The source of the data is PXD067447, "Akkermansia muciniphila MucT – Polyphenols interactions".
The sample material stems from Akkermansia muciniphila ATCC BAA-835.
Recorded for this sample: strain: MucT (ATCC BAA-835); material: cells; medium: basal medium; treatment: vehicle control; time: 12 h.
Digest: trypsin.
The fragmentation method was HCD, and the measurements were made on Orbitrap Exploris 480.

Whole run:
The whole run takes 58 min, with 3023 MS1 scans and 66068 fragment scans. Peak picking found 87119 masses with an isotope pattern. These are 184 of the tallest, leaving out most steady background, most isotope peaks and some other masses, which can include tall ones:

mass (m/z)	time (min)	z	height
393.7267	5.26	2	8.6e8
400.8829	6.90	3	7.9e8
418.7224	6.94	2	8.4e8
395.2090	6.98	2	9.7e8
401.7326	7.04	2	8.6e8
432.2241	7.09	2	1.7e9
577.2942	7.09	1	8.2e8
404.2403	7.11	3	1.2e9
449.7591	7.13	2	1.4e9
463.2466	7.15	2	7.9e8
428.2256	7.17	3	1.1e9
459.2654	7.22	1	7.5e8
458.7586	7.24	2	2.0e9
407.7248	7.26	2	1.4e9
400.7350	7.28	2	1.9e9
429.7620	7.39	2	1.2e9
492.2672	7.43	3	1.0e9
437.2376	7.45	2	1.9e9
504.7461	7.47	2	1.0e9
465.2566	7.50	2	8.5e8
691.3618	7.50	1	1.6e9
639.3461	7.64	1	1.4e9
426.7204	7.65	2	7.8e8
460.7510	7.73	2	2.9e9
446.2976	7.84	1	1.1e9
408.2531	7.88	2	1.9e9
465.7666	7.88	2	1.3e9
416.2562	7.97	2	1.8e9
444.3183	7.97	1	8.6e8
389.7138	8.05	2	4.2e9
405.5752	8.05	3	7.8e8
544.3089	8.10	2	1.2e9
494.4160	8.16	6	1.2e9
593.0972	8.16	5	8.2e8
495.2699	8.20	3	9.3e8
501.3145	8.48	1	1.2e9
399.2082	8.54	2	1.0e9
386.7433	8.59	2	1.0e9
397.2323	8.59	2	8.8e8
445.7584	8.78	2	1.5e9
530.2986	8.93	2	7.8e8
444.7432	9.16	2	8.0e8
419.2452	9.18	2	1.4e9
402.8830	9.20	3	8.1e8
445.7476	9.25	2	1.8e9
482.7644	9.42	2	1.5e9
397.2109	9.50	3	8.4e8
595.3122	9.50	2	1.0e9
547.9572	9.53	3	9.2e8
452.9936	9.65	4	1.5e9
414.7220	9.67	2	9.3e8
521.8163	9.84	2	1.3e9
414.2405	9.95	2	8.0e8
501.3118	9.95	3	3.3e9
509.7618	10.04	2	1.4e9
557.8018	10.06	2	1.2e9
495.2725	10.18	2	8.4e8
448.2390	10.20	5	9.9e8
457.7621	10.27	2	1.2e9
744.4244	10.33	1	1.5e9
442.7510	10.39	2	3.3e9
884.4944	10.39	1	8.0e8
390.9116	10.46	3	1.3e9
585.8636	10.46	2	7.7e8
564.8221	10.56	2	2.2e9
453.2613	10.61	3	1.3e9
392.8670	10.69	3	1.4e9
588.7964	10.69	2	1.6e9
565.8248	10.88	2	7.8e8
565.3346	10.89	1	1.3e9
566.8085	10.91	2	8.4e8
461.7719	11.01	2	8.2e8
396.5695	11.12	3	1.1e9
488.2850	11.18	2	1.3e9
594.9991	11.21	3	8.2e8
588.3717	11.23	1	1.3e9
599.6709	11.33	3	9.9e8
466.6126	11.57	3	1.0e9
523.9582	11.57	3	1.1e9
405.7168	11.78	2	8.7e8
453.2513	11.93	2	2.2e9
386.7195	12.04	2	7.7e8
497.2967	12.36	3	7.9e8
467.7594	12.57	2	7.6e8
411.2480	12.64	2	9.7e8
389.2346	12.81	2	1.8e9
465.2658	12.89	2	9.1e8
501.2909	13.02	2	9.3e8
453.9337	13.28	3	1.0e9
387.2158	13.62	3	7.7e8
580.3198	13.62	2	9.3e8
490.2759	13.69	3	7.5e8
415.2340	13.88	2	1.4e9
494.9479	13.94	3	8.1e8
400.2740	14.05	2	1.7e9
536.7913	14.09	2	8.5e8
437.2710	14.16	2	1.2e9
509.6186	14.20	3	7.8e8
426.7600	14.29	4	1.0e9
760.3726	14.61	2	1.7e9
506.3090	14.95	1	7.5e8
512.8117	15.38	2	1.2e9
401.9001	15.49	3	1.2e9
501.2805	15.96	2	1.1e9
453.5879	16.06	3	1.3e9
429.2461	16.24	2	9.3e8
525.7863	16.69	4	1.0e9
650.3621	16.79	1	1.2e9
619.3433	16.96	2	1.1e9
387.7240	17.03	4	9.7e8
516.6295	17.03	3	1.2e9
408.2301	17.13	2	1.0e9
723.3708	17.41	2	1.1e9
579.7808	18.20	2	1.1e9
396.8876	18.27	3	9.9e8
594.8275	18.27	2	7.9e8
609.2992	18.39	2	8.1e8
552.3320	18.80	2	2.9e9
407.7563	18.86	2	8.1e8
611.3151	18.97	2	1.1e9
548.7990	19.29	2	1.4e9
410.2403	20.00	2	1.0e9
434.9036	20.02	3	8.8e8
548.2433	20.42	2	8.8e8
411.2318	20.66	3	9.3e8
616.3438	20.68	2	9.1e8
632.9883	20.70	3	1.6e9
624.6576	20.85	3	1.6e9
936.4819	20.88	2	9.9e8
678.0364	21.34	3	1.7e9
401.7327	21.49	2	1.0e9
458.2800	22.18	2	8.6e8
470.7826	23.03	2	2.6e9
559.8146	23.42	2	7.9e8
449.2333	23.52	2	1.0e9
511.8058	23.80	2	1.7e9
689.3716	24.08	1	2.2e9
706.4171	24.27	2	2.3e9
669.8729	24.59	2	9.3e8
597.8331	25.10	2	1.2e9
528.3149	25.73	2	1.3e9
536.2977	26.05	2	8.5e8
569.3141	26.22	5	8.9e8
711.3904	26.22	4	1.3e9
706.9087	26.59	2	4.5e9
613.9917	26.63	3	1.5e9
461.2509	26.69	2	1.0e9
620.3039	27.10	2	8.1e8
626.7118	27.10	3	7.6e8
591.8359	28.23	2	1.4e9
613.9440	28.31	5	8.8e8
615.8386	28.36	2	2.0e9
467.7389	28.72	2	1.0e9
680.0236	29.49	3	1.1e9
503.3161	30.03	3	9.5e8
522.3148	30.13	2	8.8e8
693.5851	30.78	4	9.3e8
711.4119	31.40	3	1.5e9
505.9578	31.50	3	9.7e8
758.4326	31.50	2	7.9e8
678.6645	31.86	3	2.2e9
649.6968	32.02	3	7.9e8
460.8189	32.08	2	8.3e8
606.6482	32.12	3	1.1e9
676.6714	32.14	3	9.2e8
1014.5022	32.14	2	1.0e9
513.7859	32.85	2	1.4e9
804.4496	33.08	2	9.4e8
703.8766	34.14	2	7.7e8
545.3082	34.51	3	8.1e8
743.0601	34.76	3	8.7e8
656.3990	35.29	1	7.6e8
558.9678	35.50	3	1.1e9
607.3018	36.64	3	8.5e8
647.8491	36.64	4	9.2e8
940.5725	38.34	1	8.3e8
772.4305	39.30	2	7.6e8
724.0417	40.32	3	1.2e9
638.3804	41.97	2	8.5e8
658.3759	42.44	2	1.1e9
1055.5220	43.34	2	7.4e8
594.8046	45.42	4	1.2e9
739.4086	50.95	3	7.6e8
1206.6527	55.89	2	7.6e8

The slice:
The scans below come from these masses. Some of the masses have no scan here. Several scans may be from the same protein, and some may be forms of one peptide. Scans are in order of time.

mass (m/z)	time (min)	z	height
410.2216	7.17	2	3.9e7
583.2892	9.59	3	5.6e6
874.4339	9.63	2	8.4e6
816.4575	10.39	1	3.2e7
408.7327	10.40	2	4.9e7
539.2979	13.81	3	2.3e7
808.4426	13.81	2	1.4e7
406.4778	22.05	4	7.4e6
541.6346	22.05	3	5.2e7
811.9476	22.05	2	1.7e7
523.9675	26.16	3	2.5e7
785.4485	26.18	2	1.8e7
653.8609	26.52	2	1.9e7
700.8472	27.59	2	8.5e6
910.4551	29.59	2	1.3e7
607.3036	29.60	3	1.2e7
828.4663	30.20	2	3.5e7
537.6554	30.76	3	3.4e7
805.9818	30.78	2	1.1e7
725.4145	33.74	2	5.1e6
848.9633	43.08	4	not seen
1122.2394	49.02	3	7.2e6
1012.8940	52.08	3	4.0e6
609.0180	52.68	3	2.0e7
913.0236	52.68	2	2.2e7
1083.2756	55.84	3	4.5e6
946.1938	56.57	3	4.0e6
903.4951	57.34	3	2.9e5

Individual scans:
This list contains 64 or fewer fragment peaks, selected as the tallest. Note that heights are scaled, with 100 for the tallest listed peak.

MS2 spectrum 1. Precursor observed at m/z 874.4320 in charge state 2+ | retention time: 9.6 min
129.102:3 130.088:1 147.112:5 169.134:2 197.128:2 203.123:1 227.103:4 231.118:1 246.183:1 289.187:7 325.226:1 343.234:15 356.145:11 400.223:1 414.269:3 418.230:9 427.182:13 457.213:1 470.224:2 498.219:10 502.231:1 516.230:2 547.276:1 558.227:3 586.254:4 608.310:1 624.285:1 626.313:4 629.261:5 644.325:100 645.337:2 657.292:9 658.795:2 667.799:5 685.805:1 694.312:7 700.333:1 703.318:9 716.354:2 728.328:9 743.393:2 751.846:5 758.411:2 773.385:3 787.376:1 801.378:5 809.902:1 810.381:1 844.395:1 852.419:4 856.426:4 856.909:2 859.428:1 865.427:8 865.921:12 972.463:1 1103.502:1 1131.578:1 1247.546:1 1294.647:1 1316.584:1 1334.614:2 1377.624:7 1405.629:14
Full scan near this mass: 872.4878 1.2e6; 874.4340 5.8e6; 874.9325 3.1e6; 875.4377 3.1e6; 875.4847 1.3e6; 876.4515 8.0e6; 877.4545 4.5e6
Proposed peptide: TTNHYRAQMSGSAPVK
Conf.: secure
From: Cell division protein FtsA (Amuc_1101, B2UR42)
Explained peaks:
y1-H2O	129.10
y1-NH3	130.09
y1	147.11
y2	246.18
y3	343.23
y4	414.27
b11++	624.29
b12-H2O++	658.80
b12++	667.80
b13-H2O++	694.31
b13++	703.32
y13++	716.35
b14++	751.85
y14++	773.39
b15++	801.38
b7	844.40
parent-H2O++	865.43
parent-NH3++	865.92
b8	972.46
b9	1103.50
y11	1131.58
b11	1247.55
y12	1294.65
b12-H2O	1316.58
b12	1334.61
a13	1377.62
b13	1405.63

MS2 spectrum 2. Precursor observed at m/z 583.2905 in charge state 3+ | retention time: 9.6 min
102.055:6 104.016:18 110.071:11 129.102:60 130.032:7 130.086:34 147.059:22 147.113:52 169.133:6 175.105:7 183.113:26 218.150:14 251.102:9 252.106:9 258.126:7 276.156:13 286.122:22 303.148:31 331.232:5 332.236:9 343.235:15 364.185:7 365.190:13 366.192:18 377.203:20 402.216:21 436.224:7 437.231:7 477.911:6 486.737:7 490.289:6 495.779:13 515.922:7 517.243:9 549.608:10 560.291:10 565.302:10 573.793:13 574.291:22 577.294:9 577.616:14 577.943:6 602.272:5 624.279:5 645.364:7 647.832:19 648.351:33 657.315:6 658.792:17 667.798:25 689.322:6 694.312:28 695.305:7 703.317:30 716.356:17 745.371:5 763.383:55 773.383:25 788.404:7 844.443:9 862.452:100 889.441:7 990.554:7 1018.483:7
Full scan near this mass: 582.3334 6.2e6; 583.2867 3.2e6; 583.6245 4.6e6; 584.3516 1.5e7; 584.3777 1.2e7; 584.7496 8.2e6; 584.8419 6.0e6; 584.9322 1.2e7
Same neutral mass as scan 1, at another charge and at about the same time. The peaks in common include that scan's b11++, b12++, b13++, y1, y3 and y13++.
Proposed peptide: TTNHYRAQMSGSAPVK
Conf.: secure
From: Cell division protein FtsA (Amuc_1101, B2UR42)
Explained peaks:
imm H	110.07
y1-H2O	129.10
y1-NH3	130.09
y1	147.11
a2	175.11
y3	343.24
y13+++	477.91
b8++	486.74
y14+++	515.92
y15+++	549.61
parent-H2O+++	577.29
parent-NH3+++	577.62
b11++	624.28
y7	645.36
y12++	647.83
b12-H2O++	658.79
b12++	667.80
b13-H2O++	694.31
b13++	703.32
y13++	716.36

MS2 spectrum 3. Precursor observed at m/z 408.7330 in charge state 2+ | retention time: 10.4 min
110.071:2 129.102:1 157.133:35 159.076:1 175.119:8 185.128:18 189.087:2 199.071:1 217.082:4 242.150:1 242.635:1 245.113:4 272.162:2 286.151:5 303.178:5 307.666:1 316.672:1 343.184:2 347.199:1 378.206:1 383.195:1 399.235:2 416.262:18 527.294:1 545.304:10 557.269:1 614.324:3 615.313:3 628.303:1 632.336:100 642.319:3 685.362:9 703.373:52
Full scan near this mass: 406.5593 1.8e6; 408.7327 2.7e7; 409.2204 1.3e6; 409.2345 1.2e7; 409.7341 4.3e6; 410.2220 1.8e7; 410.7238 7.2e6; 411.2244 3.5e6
Proposed peptide: LASEIQR
Conf.: secure
From: Cell division protein FtsA (Amuc_1101, B2UR42)
Explained peaks:
a2	157.13
int. AS	159.08
y1	175.12
b2	185.13
int. SE-CO	189.09
int. SE-H2O	199.07
int. SE	217.08
int. IQ	242.15
b3	272.16
y2-NH3	286.15
y2	303.18
y5-H2O++	307.67
y5++	316.67
y6-H2O++	343.18
b4-H2O	383.20
y3-NH3	399.24
y3	416.26
y4-H2O	527.29
y4	545.30
y5-H2O	614.32
y5-NH3	615.31
y5	632.34
y6-H2O	685.36
y6	703.37

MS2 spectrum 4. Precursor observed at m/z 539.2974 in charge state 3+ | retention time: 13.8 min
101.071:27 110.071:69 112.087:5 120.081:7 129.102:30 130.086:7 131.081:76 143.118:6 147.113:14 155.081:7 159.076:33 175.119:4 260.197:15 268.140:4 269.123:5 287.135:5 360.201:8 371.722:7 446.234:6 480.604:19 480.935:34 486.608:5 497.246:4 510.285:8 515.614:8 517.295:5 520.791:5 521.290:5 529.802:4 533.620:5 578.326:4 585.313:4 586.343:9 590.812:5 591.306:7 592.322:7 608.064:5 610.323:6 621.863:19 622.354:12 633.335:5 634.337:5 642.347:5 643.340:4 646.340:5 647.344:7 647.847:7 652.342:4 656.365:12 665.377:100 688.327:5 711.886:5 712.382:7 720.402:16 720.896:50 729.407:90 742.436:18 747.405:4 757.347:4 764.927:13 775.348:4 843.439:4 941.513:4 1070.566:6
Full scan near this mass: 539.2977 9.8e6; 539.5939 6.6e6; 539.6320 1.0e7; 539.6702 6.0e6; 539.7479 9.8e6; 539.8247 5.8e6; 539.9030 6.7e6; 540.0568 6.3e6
Proposed peptide: SAQSALRQKEQELK
Conf.: secure
From: Cell division protein FtsA (Amuc_1101, B2UR42)
Explained peaks:
imm Q	101.07
imm R-NH3	112.09
y1-H2O	129.10
y1-NH3	130.09
a2	131.08
y1	147.11
b2	159.08
y2	260.20
b3-H2O	269.12
b3	287.14
y12+++	486.61
y13+++	510.29
y4	517.30
y8-H2O++	520.79
y8-NH3++	521.29
y8++	529.80
parent-NH3+++	533.62
y9++	586.34
y10++	621.86
y5	646.34
y11++	665.38
y12-H2O++	720.40
y12-NH3++	720.90
y12++	729.41
y13++	764.93

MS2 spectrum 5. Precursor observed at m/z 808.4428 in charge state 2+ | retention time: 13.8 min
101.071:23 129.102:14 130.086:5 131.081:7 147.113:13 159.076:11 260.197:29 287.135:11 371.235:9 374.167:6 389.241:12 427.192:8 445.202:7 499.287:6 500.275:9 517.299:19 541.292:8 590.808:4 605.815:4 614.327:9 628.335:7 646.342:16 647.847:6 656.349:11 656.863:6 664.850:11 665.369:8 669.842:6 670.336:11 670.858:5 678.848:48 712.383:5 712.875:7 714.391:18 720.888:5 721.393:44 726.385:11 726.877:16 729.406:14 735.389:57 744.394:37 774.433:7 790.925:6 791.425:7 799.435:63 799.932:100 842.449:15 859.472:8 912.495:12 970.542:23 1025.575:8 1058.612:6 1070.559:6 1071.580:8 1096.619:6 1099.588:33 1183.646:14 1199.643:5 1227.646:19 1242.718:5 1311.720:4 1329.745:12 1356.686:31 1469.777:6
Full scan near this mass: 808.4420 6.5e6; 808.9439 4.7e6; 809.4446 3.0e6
The same neutral mass as scan 4, at another charge and at about the same time. Shared peaks include that scan's b2, b3, y1, y2, y4, y5 and y12++.
Proposed peptide: SAQSALRQKEQELK
Conf.: secure
From: Cell division protein FtsA (Amuc_1101, B2UR42)
Explained peaks:
imm Q	101.07
y1-H2O	129.10
y1-NH3	130.09
a2	131.08
y1	147.11
b2	159.08
y2	260.20
b3	287.14
b4	374.17
y3	389.24
b5-H2O	427.19
b5	445.20
y4-H2O	499.29
y4-NH3	500.28
y4	517.30
b10-H2O++	541.29
b11-NH3++	605.82
b11++	614.33
y5-H2O	628.34
y5	646.34
y11-NH3++	656.86
b12-H2O++	669.84
b12-NH3++	670.34
b12++	678.85
b7	714.39
y12-NH3++	720.89
b13-H2O++	726.39
b13-NH3++	726.88
y12++	729.41
b13++	735.39
y6	774.43
parent-H2O++	799.44
parent-NH3++	799.93
b8	842.45
b9	970.54
b10	1099.59
a11	1199.64
b11	1227.65
y10	1242.72
y11	1329.75
b12	1356.69
b13	1469.78

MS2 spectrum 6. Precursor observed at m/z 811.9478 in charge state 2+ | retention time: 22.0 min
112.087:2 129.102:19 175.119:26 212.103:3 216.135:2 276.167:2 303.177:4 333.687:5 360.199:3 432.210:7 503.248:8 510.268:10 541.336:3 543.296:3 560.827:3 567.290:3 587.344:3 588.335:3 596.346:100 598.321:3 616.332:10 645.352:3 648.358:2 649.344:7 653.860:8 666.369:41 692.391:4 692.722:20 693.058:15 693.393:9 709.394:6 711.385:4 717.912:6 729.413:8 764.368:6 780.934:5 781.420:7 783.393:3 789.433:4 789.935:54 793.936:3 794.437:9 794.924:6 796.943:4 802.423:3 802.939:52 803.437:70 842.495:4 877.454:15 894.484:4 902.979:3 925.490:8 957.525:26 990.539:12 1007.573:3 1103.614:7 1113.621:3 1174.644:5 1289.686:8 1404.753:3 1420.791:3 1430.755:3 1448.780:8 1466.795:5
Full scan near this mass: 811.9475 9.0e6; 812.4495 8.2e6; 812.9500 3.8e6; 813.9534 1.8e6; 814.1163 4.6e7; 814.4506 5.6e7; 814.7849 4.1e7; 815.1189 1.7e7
Proposed peptide: TSKDALILDRYATR
Conf.: secure
From: Cell division protein FtsA (Amuc_1101, B2UR42)
Explained peaks:
imm R-NH3	112.09
y1	175.12
int. SK	216.14
y2	276.17
b4	432.21
b5	503.25
y4	510.27
y9++	560.83
y10-H2O++	587.34
a6	588.34
y10++	596.35
b6-H2O	598.32
b6	616.33
y11-NH3++	645.35
y5-H2O	648.36
y5-NH3	649.34
y11++	653.86
y5	666.37
y12-NH3++	709.39
y12++	717.91
b7	729.41
y6-NH3	764.37
parent-H2O++	802.94
parent-NH3++	803.44
b8	842.50
y7-NH3	877.45
y7	894.48
b9	957.53
y8-NH3	990.54
y8	1007.57
y9-NH3	1103.61
b10	1113.62
y11-NH3	1289.69
a13	1420.79
b13-H2O	1430.76
b13	1448.78

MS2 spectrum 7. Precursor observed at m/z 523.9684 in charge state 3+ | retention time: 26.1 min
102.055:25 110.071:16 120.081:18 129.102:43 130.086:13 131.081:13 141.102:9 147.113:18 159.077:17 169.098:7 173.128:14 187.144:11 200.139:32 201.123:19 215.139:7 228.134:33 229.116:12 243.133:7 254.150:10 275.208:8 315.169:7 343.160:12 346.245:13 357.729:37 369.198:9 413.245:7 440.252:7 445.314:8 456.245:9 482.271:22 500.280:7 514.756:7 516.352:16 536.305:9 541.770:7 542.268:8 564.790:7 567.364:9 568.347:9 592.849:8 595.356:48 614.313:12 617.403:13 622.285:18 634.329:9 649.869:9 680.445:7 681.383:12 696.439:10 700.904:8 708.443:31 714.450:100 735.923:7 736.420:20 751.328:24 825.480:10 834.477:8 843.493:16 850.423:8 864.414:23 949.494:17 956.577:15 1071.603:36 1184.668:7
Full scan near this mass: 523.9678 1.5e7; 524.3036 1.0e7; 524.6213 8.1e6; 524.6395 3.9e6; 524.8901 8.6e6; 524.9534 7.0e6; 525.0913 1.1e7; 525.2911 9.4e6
Proposed peptide: ASLNIDLEPTAVAKK
Conf.: secure
From: Cell division protein FtsA (Amuc_1101, B2UR42)
Explained peaks:
imm E	102.06
y1-H2O	129.10
y1-NH3	130.09
a2	131.08
y1	147.11
b2	159.08
b3-H2O	254.15
y2	275.21
int. SLN	315.17
int. NID	343.16
y3	346.25
y7++	357.73
y8-H2O++	413.25
int. PTAVA	440.25
y4	445.31
int. LNID	456.25
y5	516.35
y10++	536.31
int. PTAVAK	568.35
y11++	592.85
b6	614.31
y6	617.40
y12++	649.87
y7-H2O	696.44
y7	714.45
y8-H2O	825.48
y8	843.49
y9	956.58
y10	1071.60

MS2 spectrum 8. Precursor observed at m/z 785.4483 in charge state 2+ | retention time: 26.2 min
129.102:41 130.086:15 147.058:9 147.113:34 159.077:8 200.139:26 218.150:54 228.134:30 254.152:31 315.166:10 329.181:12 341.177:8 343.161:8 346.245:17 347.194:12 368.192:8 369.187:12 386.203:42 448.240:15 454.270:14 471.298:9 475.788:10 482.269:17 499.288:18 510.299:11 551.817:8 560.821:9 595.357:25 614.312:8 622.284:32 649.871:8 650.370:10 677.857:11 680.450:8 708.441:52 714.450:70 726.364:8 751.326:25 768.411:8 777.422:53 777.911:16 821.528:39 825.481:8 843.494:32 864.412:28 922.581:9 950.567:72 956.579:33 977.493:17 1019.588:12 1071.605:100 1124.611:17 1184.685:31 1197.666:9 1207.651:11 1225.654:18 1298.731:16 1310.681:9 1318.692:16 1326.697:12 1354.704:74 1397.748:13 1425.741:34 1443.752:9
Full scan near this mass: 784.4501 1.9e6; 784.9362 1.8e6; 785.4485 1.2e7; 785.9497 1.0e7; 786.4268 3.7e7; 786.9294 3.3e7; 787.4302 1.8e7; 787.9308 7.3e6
Same neutral mass as scan 7, in a different charge state and at about the same time. Shared peaks include scan 7's b6, y1, y3, y7, y8, y9, y10 and y12++.
Proposed peptide: ASLNIDLEPTAVAKK
Conf.: probable
Other candidates: ASLNIDLEPTAVKAK, outside chance
From: Cell division protein FtsA (Amuc_1101, B2UR42)
Explained peaks for the first candidate:
y1-H2O	129.10
y1-NH3	130.09
y1	147.11
b2	159.08
b3-H2O	254.15
int. SLN	315.17
int. NID	343.16
y3	346.25
b4-H2O	368.19
b4	386.20
b5	499.29
b6	614.31
y12++	649.87
y12++ 13C	650.37
y7	714.45
y8-H2O	825.48
y8	843.49
y9	956.58
y10	1071.61
y11	1184.69
y12	1298.73

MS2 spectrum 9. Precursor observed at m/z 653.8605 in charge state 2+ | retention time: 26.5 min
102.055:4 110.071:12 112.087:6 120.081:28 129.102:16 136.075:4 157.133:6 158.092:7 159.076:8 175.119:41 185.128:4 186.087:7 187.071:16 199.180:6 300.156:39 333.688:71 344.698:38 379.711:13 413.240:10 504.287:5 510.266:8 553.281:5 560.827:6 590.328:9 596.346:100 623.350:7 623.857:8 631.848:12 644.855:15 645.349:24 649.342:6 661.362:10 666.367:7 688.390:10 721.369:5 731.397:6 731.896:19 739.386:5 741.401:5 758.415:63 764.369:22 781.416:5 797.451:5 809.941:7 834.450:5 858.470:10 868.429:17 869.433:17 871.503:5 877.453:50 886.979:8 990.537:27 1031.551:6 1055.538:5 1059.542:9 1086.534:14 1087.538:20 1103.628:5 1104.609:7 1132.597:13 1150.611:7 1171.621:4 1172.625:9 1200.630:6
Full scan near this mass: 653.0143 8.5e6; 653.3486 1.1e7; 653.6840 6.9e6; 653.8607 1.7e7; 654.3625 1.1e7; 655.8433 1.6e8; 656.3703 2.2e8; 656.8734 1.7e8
Relative to scan 6, this peptide measures about 316.17 Da lighter. Shared peaks include that scan's y1, y4, y5, y9++ and y10++. Moved by the same mass: scan 6's b5 to 187.07 (b2 here), b6 to 300.16 (b3 here), b7 to 413.24 (b4 here), b10 to 797.45 (b7 here), b13 to 1132.60 (b10 here).
Proposed peptide: DALILDRYATR
Conf.: secure
From: Cell division protein FtsA (Amuc_1101, B2UR42)
Explained peaks:
imm R-NH3	112.09
imm Y	136.08
int. AL-CO	157.13
y1-NH3	158.09
a2	159.08
y1	175.12
int. AL	185.13
b2	187.07
b3	300.16
y5++	333.69
b4	413.24
y8++	504.29
y4	510.27
y9++	560.83
y10++	596.35
parent-H2O++	644.86
parent-NH3++	645.35
y5-NH3	649.34
y5	666.37
y6-NH3	764.37
b7	797.45
y7-NH3	877.45
y8-NH3	990.54
b9	1031.55
y9-NH3	1103.63
a10	1104.61
b10	1132.60
Likely also present: RNAGPGVSEFAIPAGTSAVR, 3+, precursor 653.01. Ions: b6 553.28, y6 590.33, y7 661.36, b8 739.39, y8 758.42, b9 868.43, y9 871.50, b11 1086.53

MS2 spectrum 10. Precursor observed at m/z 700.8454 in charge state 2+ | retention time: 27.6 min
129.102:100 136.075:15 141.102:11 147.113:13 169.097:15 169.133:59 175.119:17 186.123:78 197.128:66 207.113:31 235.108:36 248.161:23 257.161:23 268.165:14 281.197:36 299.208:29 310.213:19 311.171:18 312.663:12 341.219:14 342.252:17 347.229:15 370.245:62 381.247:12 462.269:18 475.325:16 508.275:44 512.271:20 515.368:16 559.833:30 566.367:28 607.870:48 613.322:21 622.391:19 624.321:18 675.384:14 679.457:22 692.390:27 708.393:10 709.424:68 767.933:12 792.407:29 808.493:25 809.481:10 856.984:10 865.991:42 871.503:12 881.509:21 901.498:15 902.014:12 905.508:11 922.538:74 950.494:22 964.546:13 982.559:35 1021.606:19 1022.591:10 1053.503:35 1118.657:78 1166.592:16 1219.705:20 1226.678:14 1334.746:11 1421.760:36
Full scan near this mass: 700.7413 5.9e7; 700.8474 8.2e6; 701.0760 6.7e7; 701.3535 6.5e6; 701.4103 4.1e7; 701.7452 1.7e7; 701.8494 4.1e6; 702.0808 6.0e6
Proposed peptide: AYLCGGGASLPYTK
Conf.: probable
From: Cell division protein FtsA (Amuc_1101, B2UR42)
Explained peaks:
y1-H2O	129.10
imm Y	136.08
y1	147.11
a2	207.11
b2	235.11
y2	248.16
y4	508.28
y6	708.39
y10	950.49
y11	1053.50
y12	1166.59
Likely also present: GKIAPVISDTPVNVSFKVTK, 3+, precursor 700.74. Ions: b2 186.12, b3 299.21, y3 347.23, b4 370.25, y4 475.33, b6 566.37, y5 622.39, y6 709.42, y7 808.49, b9 881.51, y8 922.54, b10 982.56, y9 1021.61, y10 1118.66, y11 1219.71, y13 1421.76

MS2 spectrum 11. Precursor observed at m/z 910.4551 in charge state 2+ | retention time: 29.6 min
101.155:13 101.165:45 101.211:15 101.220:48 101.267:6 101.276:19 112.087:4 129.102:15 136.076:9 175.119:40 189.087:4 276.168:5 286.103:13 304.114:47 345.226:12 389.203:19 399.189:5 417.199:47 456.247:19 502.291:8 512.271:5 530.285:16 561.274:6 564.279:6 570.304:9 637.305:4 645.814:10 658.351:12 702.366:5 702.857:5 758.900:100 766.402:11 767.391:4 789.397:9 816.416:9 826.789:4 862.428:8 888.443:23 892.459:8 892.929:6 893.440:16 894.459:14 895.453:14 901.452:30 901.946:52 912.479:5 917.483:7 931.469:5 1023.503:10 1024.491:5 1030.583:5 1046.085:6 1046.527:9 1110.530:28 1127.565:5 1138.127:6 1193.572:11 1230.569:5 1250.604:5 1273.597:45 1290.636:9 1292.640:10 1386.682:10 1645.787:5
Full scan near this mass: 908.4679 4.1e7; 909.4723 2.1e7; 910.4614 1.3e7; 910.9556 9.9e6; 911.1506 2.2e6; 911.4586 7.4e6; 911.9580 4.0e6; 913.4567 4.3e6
Proposed peptide: STDLIYSEQGRFFTR
Conf.: secure
From: Cell division protein FtsA (Amuc_1101, B2UR42)
Explained peaks:
imm R-NH3	112.09
imm Y	136.08
y1	175.12
b2	189.09
y2	276.17
b3-H2O	286.10
b3	304.11
a4	389.20
b4-H2O	399.19
b4	417.20
y7++	456.25
a5	502.29
b5-H2O	512.27
b5	530.29
y9++	564.28
y4	570.30
y10-NH3++	637.31
y10++	645.81
y11++	702.37
y12++	758.90
y6-NH3	766.40
y13++	816.42
y7-NH3	894.46
parent-H2O++	901.45
parent-NH3++	901.95
y8-NH3	1023.50
y9-NH3	1110.53
y9	1127.57
b11	1250.60
y10-NH3	1273.60
y10	1290.64
y11-NH3	1386.68
b14	1645.79

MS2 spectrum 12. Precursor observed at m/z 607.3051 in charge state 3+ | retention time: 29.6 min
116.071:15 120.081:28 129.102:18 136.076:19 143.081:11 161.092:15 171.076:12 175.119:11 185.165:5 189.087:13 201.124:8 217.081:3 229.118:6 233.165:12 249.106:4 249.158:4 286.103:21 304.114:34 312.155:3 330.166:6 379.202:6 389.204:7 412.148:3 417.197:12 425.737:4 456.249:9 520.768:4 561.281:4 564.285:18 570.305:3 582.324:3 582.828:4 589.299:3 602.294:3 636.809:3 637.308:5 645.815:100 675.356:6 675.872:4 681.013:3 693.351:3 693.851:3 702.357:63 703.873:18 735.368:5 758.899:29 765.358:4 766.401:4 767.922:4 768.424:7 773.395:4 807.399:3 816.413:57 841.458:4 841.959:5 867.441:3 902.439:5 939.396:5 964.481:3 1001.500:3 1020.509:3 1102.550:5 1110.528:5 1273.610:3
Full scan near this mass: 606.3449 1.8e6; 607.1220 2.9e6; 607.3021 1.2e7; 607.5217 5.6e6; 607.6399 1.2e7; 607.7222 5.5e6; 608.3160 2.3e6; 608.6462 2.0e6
Same neutral mass as scan 11, in a different charge state and at about the same time. The peaks in common include scan 11's y1, y4, y7++, y9++, y10++, y11++, y12++ and y13++.
Proposed peptide: STDLIYSEQGRFFTR
Conf.: secure
From: Cell division protein FtsA (Amuc_1101, B2UR42)
Explained peaks:
imm F	120.08
imm Y	136.08
a2	161.09
b2-H2O	171.08
y1	175.12
b2	189.09
int. DL-CO	201.12
int. TD	217.08
int. DL	229.12
b3-H2O	286.10
b3	304.11
int. TDL-H2O	312.16
int. TDL	330.17
a4	389.20
b4	417.20
y7++	456.25
y8++	520.77
y9++	564.29
y4	570.31
y10-H2O++	636.81
y10-NH3++	637.31
y10++	645.82
b6	693.35
y11++	702.36
y12++	758.90
y6-NH3	766.40
y13++	816.41
y9-NH3	1110.53

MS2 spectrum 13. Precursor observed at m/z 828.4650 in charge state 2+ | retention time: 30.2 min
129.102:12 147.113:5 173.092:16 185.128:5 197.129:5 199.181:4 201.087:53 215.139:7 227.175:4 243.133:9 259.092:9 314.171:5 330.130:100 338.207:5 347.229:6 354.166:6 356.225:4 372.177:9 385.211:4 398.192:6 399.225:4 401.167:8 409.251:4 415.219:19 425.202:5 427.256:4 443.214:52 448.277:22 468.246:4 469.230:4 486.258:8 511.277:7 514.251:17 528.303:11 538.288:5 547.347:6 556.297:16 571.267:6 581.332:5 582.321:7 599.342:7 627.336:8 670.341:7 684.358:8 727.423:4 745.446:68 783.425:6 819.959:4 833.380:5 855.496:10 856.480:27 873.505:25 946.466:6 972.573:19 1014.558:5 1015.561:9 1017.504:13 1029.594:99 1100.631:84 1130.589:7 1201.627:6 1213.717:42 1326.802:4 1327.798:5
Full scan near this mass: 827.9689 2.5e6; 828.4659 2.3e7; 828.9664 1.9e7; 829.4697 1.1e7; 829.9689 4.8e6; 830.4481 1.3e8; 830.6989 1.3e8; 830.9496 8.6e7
Proposed peptide: AEEILAGVQPTVTSIK
Conf.: secure
From: Cell division protein FtsA (Amuc_1101, B2UR42)
Explained peaks:
y1-H2O	129.10
y1	147.11
a2	173.09
int. LA	185.13
int. IL-CO	199.18
b2	201.09
int. EI-CO	215.14
int. IL	227.18
int. EI	243.13
int. EE	259.09
b3	330.13
y3	347.23
int. EEI-H2O	354.17
int. EEI	372.18
int. PTVT	399.23
a4	415.22
b4-H2O	425.20
int. EILA	427.26
b4	443.21
y4	448.28
int. PTVTS	486.26
a5	528.30
b5-H2O	538.29
y5	547.35
b5	556.30
a6	599.34
b6	627.34
b7	684.36
y7	745.45
b8	783.43
parent-NH3++	819.96
y8-H2O	855.50
y8-NH3	856.48
y8	873.51
y9	972.57
y10	1029.59
y11	1100.63
y12	1213.72
y13	1326.80
y13 13C	1327.80

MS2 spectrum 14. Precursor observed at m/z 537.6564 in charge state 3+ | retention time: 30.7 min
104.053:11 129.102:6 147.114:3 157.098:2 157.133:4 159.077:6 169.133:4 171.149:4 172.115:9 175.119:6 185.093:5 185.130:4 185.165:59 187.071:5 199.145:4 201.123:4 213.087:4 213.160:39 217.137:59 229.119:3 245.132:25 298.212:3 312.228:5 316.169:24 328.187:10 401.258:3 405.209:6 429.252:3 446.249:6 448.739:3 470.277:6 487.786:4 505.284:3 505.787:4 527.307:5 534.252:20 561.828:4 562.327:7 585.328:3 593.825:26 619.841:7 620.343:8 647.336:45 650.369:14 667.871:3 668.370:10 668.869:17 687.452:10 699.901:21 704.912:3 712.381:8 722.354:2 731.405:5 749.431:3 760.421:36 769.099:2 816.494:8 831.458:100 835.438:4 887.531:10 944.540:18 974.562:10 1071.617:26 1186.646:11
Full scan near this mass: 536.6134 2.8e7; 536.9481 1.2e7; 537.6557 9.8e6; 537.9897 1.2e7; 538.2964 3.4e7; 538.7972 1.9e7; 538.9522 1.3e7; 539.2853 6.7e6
Proposed peptide: LVVLDPSAEGLRLTK
Conf.: secure
From: Cell division protein FtsA (Amuc_1101, B2UR42)
Explained peaks:
y1-H2O	129.10
y1	147.11
a2	185.17
b2	213.16
b3	312.23
int. VLD	328.19
y9++	487.79
y10-H2O++	527.31
y11++	593.83
y12++	650.37
y6	687.45
y13++	699.90
y14++	749.43
y7	816.49
y8	887.53
y9	974.56
y10	1071.62
y11	1186.65
Likely also present: MLALLETER, 2+, precursor 538.30. Ions: y1 175.12, b2 245.13, b3 316.17, y3 405.21, b4 429.25, y4 534.25, y5 647.34, y6 760.42, y7 831.46, y8 944.54

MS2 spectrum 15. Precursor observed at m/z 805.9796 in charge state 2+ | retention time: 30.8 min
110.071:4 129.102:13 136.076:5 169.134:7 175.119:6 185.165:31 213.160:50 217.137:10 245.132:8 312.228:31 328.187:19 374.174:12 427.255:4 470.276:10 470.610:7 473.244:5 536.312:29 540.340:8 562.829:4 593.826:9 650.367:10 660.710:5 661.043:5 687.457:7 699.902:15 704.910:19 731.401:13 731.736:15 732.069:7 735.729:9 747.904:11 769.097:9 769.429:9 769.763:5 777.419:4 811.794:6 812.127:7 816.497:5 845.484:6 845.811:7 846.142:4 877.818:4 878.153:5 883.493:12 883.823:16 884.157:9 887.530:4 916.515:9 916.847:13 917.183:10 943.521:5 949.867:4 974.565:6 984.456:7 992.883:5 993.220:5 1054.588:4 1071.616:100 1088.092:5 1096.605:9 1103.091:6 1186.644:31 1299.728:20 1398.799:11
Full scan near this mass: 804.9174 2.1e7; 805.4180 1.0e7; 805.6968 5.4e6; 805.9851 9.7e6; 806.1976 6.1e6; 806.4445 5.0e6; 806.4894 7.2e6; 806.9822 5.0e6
Same neutral mass as scan 14, at another charge and at about the same time. Recurring here: that scan's y7, y8, y9, y10, y11, y11++, y12++ and y13++.
Proposed peptide: LVVLDPSAEGLRLTK
Conf.: secure
From: Cell division protein FtsA (Amuc_1101, B2UR42)
Explained peaks:
y1-H2O	129.10
a2	185.17
b2	213.16
b3	312.23
int. VLD	328.19
int. VVLD	427.26
y10++	536.31
b5	540.34
y11++	593.83
y12++	650.37
y6	687.46
y13++	699.90
y7	816.50
y8	887.53
y9	974.57
y10-NH3	1054.59
y10	1071.62
y11	1186.64
y12	1299.73
y13	1398.80

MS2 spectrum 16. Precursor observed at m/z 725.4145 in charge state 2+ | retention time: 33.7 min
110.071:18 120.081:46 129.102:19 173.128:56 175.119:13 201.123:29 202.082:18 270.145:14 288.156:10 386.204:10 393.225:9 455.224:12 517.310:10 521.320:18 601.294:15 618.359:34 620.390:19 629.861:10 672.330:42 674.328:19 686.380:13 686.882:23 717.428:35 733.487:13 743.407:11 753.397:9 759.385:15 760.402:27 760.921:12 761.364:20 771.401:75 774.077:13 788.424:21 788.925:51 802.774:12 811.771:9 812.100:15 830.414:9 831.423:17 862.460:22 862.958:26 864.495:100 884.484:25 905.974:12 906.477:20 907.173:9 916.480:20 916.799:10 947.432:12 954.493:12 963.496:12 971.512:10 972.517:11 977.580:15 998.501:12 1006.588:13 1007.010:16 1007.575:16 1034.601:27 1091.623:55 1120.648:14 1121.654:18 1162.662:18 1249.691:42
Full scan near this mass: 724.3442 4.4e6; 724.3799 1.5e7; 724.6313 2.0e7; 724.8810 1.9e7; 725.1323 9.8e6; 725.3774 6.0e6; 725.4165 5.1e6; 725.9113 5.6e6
Proposed peptide: SISAGGIFVTSAIAR
Conf.: probable
From: Cell division protein FtsA (Amuc_1101, B2UR42)
Explained peaks:
imm F	120.08
a2	173.13
y1	175.12
b2	201.12
b3-H2O	270.15
b3	288.16
b6-H2O	455.22
y5	517.31
y6	618.36
y7	717.43
y8	864.50
y9	977.58
y10	1034.60
y11	1091.62
y12	1162.66
y13	1249.69

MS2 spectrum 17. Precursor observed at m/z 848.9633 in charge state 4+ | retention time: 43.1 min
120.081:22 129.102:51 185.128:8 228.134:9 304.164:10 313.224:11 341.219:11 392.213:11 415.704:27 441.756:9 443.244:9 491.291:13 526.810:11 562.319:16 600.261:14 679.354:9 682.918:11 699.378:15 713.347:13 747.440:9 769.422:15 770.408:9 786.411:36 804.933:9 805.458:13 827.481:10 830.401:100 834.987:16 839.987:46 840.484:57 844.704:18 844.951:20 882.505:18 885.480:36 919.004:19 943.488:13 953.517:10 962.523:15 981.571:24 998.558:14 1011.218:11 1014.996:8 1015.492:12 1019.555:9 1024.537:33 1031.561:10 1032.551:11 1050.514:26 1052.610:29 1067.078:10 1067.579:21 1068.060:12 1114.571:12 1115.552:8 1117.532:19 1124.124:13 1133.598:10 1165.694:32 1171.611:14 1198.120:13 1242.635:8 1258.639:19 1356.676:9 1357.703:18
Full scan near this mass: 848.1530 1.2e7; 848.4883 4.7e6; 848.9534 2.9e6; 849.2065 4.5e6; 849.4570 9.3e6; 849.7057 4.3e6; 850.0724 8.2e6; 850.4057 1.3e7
Proposed peptide: GLEREAILVAIKAEDLDSLNDEIVSHGLSTGK
Conf.: probable
From: Cell division protein FtsA (Amuc_1101, B2UR42)
Explained peaks:
y1-H2O	129.10
int. AI	185.13
int. LN	228.13
int. AIK	313.22
y4	392.21
b8++	441.76
y9++	443.24
b9++	491.29
b10++	526.81
y6	562.32
b13++	682.92
y7	699.38
b14++	747.44
b7	769.42
y8	786.41
parent-NH3++++	844.70
parent-NH3++++ 13C	844.95
b8	882.51
y9	885.48
b17++	919.00
b18-H2O++	953.52
b18++	962.52
b9	981.57
y10	998.56
y19++	1015.00
y19++ 13C	1015.49
y20++	1050.51
b10	1052.61
b20-H2O++	1067.08
b20-NH3++	1067.58
b21++	1133.60
b11	1165.69
b22++	1198.12
y12	1242.64
y13	1356.68

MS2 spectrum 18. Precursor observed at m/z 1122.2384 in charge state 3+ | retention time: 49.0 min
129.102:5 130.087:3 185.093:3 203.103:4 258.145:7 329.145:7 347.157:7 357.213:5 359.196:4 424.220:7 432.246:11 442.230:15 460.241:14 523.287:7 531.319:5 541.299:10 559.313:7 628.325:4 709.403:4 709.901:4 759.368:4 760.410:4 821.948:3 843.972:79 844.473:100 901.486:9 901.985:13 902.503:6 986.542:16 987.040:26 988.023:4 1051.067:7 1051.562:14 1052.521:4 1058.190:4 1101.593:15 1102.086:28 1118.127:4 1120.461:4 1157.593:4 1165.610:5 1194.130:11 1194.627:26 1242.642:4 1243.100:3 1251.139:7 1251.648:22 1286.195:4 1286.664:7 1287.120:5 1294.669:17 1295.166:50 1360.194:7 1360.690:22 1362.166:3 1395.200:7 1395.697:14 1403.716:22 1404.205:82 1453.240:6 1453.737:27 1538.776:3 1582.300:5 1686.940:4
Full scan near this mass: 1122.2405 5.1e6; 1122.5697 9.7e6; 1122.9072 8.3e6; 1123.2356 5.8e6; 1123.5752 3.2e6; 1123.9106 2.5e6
Proposed peptide: TTSGLVSMSNGQTEGLDPATANLATVIRTAMTR
Conf.: probable
From: Cell division protein FtsA (Amuc_1101, B2UR42)
Explained peaks:
b2-H2O	185.09
b2	203.10
int. SGL	258.15
b4-H2O	329.15
b4	347.16
int. SGLV	357.21
y6-H2O++	359.20
a5	432.25
b5-H2O	442.23
b5	460.24
a6	531.32
b6-H2O	541.30
b6	559.31
b7-H2O	628.33
y13++	709.40
y13++ 13C	709.90
b8-H2O	759.37
y16++	843.97
y16++ 13C	844.47
y17++	901.49
y17++ 13C	901.99
y19++	986.54
y19++ 13C	987.04
y20++	1051.07
y20++ 13C	1051.56
y21++	1101.59
y21++ 13C	1102.09
y22++	1165.61
y23++	1194.13
y23++ 13C	1194.63
y24-NH3++	1242.64
y24++	1251.14
y25++	1294.67
y25++ 13C	1295.17
y26++	1360.19
y26++ 13C	1360.69
y27-NH3++	1395.20
y27-NH3++ 13C	1395.70
y27++	1403.72
y28++	1453.24
y16	1686.94

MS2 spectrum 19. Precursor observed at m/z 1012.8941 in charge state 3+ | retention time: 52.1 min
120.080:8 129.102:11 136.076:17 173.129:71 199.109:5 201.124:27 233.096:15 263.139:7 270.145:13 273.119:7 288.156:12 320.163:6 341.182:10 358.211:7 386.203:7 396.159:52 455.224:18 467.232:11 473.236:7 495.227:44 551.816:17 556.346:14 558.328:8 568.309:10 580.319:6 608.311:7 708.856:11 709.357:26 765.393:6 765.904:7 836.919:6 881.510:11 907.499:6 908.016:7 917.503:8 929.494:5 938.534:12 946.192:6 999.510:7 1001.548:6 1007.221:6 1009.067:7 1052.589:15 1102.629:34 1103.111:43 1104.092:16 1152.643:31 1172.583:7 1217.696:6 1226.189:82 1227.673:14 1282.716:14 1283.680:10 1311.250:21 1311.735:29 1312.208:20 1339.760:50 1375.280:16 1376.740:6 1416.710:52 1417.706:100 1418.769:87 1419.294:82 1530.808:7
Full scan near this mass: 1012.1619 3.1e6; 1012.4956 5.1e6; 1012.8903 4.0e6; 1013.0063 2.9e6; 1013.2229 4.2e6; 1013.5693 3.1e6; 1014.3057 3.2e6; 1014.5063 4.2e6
Proposed peptide: SISAGGIFVTSAIAREFNIPFLEAERLK
Conf.: probable
From: Cell division protein FtsA (Amuc_1101, B2UR42)
Explained peaks:
imm F	120.08
y1-H2O	129.10
a2	173.13
b2	201.12
b3-H2O	270.15
int. SAGG	273.12
b3	288.16
b4-H2O	341.18
int. IPF	358.21
b6-H2O	455.22
b6	473.24
y9++	551.82
b7-H2O	568.31
y15-H2O++	908.02
y26+++	946.19
parent-NH3+++	1007.22
y17++	1009.07
y18++	1052.59
y9	1102.63
y19++	1103.11
y20++	1152.64
y21++	1226.19
y22++	1282.72
y23++	1311.25
y11-H2O	1311.74
y24++	1339.76
y25++	1375.28
y26++	1418.77

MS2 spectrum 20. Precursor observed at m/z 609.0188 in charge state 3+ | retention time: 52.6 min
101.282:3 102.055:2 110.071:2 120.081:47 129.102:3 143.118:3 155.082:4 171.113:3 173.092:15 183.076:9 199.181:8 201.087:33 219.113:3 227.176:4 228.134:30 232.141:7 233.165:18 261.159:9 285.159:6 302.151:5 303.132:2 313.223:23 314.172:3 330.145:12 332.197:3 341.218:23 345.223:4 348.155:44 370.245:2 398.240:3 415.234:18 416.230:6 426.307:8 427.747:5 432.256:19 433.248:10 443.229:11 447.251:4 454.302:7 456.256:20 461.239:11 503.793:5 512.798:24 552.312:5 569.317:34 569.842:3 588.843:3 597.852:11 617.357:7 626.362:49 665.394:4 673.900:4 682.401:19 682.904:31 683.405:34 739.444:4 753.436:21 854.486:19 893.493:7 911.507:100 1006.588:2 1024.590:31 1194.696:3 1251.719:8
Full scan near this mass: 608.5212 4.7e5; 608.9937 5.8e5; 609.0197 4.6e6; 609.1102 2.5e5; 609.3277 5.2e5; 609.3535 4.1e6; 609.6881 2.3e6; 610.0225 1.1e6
Proposed peptide: EAFILGGLIGTAIHSIGR
Conf.: secure
From: Cell division protein FtsA (Amuc_1101, B2UR42)
Explained peaks:
a1	102.06
imm H	110.07
imm F	120.08
int. LG-CO	143.12
int. LG	171.11
a2	173.09
b2-H2O	183.08
int. IL-CO	199.18
b2	201.09
int. AF	219.11
int. IL	227.18
int. LGG	228.13
y2	232.14
int. FI-CO	233.17
int. FI	261.16
y5++	285.16
b3-H2O	330.15
int. AFI	332.20
int. ILGG	341.22
y3	345.22
b3	348.16
y4-NH3	415.23
y8++	427.75
y4	432.26
b4-H2O	443.23
y9-H2O++	447.25
y9++	456.26
b4	461.24
y10-H2O++	503.79
y10++	512.80
y5	569.32
y12-H2O++	588.84
y12++	597.85
y13-H2O++	617.36
y13++	626.36
y14-H2O++	673.90
y6	682.40
y14++	682.90
y14++ 13C	683.41
y15++	739.44
y7	753.44
y8	854.49
y9-H2O	893.49
y9	911.51
y10-H2O	1006.59
y10	1024.59
y12	1194.70
y13	1251.72

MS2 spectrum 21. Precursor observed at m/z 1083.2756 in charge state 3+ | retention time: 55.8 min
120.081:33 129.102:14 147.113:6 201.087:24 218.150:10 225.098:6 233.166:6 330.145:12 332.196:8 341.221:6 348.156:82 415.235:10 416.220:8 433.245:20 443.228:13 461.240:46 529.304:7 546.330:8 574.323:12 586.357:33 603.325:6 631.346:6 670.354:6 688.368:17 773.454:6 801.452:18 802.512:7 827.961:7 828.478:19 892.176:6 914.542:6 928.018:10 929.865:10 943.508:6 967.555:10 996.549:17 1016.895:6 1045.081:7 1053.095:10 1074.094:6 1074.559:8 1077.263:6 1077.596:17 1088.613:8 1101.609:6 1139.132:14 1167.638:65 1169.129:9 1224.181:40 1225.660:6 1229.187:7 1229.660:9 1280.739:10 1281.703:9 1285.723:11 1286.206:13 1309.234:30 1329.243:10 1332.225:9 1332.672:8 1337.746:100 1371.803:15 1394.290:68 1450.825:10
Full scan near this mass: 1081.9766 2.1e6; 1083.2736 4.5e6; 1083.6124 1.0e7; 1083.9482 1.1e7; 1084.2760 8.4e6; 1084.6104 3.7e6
Compared with scan 20, the neutral mass is about 1422.77 Da heavier. The peaks in common include scan 20's b2, b3 and b4. Moved by the same mass, divided by the ion's charge: scan 20's y5++ to 996.55 (y19++ here), y8++ to 1139.13 (y22++ here), y9++ to 1167.64 (y23++ here), y10++ to 1224.18 (y24++ here), y12++ to 1309.23 (y26++ here).
Proposed peptide: EAFILGGLIGTAIHSIGRASLNIDLEPTAVAK
Conf.: secure
From: Cell division protein FtsA (Amuc_1101, B2UR42)
Explained peaks:
imm F	120.08
y1-H2O	129.10
y1	147.11
b2	201.09
y2	218.15
int. HS	225.10
b3-H2O	330.15
int. AFI	332.20
int. LNI	341.22
b3	348.16
a4	433.25
b4-H2O	443.23
b4	461.24
a5	546.33
b5	574.32
y6	586.36
b6	631.35
b7-H2O	670.35
b7	688.37
a8	773.45
b8	801.45
y16++	827.96
y8	828.48
b9	914.54
y18++	928.02
y9	943.51
y29+++	967.56
y19++	996.55
y20++	1053.10
parent-H2O+++	1077.26
parent-NH3+++	1077.60
y21++	1088.61
y22++	1139.13
y23++	1167.64
y24++	1224.18
y25++	1280.74
y26++	1309.23
y27-NH3++	1329.24
y27++	1337.75
y28++	1394.29
y29++	1450.83

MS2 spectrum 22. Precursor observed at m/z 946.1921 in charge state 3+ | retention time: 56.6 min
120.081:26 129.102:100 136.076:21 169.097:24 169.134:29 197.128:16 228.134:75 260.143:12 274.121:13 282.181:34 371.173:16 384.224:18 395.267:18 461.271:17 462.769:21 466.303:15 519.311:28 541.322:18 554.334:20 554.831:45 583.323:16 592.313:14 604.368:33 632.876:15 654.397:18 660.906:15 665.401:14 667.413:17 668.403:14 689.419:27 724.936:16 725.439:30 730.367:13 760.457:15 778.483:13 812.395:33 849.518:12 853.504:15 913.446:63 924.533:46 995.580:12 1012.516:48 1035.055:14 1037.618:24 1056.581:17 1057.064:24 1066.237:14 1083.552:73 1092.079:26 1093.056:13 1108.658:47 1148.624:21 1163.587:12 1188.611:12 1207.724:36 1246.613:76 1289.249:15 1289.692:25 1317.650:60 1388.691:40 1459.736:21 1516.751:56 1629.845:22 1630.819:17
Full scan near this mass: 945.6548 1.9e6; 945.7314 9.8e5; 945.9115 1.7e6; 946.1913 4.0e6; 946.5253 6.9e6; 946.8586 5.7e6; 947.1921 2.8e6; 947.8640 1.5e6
Proposed peptide: KMPAIIAGAAIAVLGAAAYAVTGYMGEKK
Conf.: secure
From: Cell division protein FtsA (Amuc_1101, B2UR42)
Explained peaks:
y1-H2O	129.10
imm Y	136.08
int. PA	169.10
b2	260.14
int. PAI	282.18
int. PAII	395.27
y4	461.27
b10++	462.77
int. PAIIA	466.30
b11++	519.31
b5	541.32
b12++	554.83
y5	592.31
b13++	604.37
b6	654.40
b14++	660.91
b15++	689.42
b16++	724.94
b7	725.44
y14++	730.37
b17++	760.46
y7	812.40
b9	853.50
y8	913.45
b10	924.53
y9	1012.52
b11	1037.62
y10	1083.55
y23++	1092.08
b12	1108.66
y24++	1148.62
b13	1207.72
y11	1246.61
y12	1317.65
y13	1388.69
y14	1459.74
y15	1516.75
y16	1629.85

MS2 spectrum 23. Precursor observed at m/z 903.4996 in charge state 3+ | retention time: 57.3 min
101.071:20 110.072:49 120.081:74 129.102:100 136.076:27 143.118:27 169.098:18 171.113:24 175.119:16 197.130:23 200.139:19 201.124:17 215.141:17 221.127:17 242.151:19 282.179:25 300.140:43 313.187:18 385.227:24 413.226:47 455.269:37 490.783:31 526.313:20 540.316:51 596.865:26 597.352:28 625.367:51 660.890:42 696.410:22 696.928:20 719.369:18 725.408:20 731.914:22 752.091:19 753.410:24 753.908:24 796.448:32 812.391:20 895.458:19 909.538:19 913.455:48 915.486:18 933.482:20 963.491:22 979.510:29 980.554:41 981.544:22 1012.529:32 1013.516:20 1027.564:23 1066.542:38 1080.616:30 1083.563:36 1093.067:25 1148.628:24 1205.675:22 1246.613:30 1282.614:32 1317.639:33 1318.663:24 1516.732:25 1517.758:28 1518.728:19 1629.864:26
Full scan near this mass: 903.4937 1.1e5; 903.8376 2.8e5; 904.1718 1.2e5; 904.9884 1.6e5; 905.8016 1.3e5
Compared with scan 22, the neutral mass is about 128.08 Da lighter. The peaks in common include that scan's y8, y9, y10, y11, y12, y15, y16 and y24++. Moved by the same mass: scan 22's b6 to 526.31 (b5 here), b7 to 597.35 (b6 here), b10 to 796.45 (b9 here), b11 to 909.54 (b10 here).
Proposed peptide: MPAIIAGAAIAVLGAAAYAVTGYMGEKK
Conf.: favoured
Other candidates: PMAIIAGAAIAVLGAAAYAVTGYMGEKK, outside chance
From: Cell division protein FtsA (Amuc_1101, B2UR42), if the peptide is right
Explained peaks for the first candidate:
y1-H2O	129.10
imm Y	136.08
int. IAG	242.15
b3	300.14
b4	413.23
b5	526.31
b6	597.35
b8	725.41
b9	796.45
y7	812.39
y8-H2O	895.46
b10	909.54
y8	913.46
b11	980.55
y9	1012.53
y10-NH3	1066.54
y10	1083.56
y24++	1148.63
y11	1246.61
y12	1317.64
y15	1516.73
y16	1629.86

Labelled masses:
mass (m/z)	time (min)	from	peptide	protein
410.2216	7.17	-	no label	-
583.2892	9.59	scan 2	TTNHYRAQMSGSAPVK	Cell division protein FtsA (B2UR42)
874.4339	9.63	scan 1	TTNHYRAQMSGSAPVK	Cell division protein FtsA (B2UR42)
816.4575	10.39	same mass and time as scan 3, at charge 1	LASEIQR	Cell division protein FtsA (B2UR42)
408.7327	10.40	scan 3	LASEIQR	Cell division protein FtsA (B2UR42)
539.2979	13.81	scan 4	SAQSALRQKEQELK	Cell division protein FtsA (B2UR42)
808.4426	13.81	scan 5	SAQSALRQKEQELK	Cell division protein FtsA (B2UR42)
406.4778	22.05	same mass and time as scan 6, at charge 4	TSKDALILDRYATR	Cell division protein FtsA (B2UR42)
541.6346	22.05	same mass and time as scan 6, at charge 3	TSKDALILDRYATR	Cell division protein FtsA (B2UR42)
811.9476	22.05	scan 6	TSKDALILDRYATR	Cell division protein FtsA (B2UR42)
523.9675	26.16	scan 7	ASLNIDLEPTAVAKK	Cell division protein FtsA (B2UR42)
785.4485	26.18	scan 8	ASLNIDLEPTAVAKK	Cell division protein FtsA (B2UR42)
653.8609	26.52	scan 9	DALILDRYATR	Cell division protein FtsA (B2UR42)
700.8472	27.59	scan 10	AYLCGGGASLPYTK	Cell division protein FtsA (B2UR42)
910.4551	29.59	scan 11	STDLIYSEQGRFFTR	Cell division protein FtsA (B2UR42)
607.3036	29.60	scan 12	STDLIYSEQGRFFTR	Cell division protein FtsA (B2UR42)
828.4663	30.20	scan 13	AEEILAGVQPTVTSIK	Cell division protein FtsA (B2UR42)
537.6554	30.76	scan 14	LVVLDPSAEGLRLTK	Cell division protein FtsA (B2UR42)
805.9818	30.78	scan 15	LVVLDPSAEGLRLTK	Cell division protein FtsA (B2UR42)
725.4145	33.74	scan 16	SISAGGIFVTSAIAR	Cell division protein FtsA (B2UR42)
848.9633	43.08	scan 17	GLEREAILVAIKAEDLDSLNDEIVSHGLSTGK	Cell division protein FtsA (B2UR42)
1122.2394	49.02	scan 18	TTSGLVSMSNGQTEGLDPATANLATVIRTAMTR	Cell division protein FtsA (B2UR42)
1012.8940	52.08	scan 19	SISAGGIFVTSAIAREFNIPFLEAERLK	Cell division protein FtsA (B2UR42)
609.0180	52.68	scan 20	EAFILGGLIGTAIHSIGR	Cell division protein FtsA (B2UR42)
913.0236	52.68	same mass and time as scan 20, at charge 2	EAFILGGLIGTAIHSIGR	Cell division protein FtsA (B2UR42)
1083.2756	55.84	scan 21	EAFILGGLIGTAIHSIGRASLNIDLEPTAVAK	Cell division protein FtsA (B2UR42)
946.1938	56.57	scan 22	KMPAIIAGAAIAVLGAAAYAVTGYMGEKK	Cell division protein FtsA (B2UR42)
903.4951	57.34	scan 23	MPAIIAGAAIAVLGAAAYAVTGYMGEKK (uncertain)	Cell division protein FtsA (B2UR42), if the peptide is right

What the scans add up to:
- Scans 1, 2, 3, 4, 5, 6, 7, 8, 9, 10, 11, 12, 13, 14, 15, 16, 17, 18, 19, 20, 21 and 22: 17 peptides of Cell division protein FtsA (Amuc_1101, B2UR42). These scans cover residues 7-35, 108-139, 171-283, 317-349 and 355-413 of its 594 residues. Scan 23 may belong here too.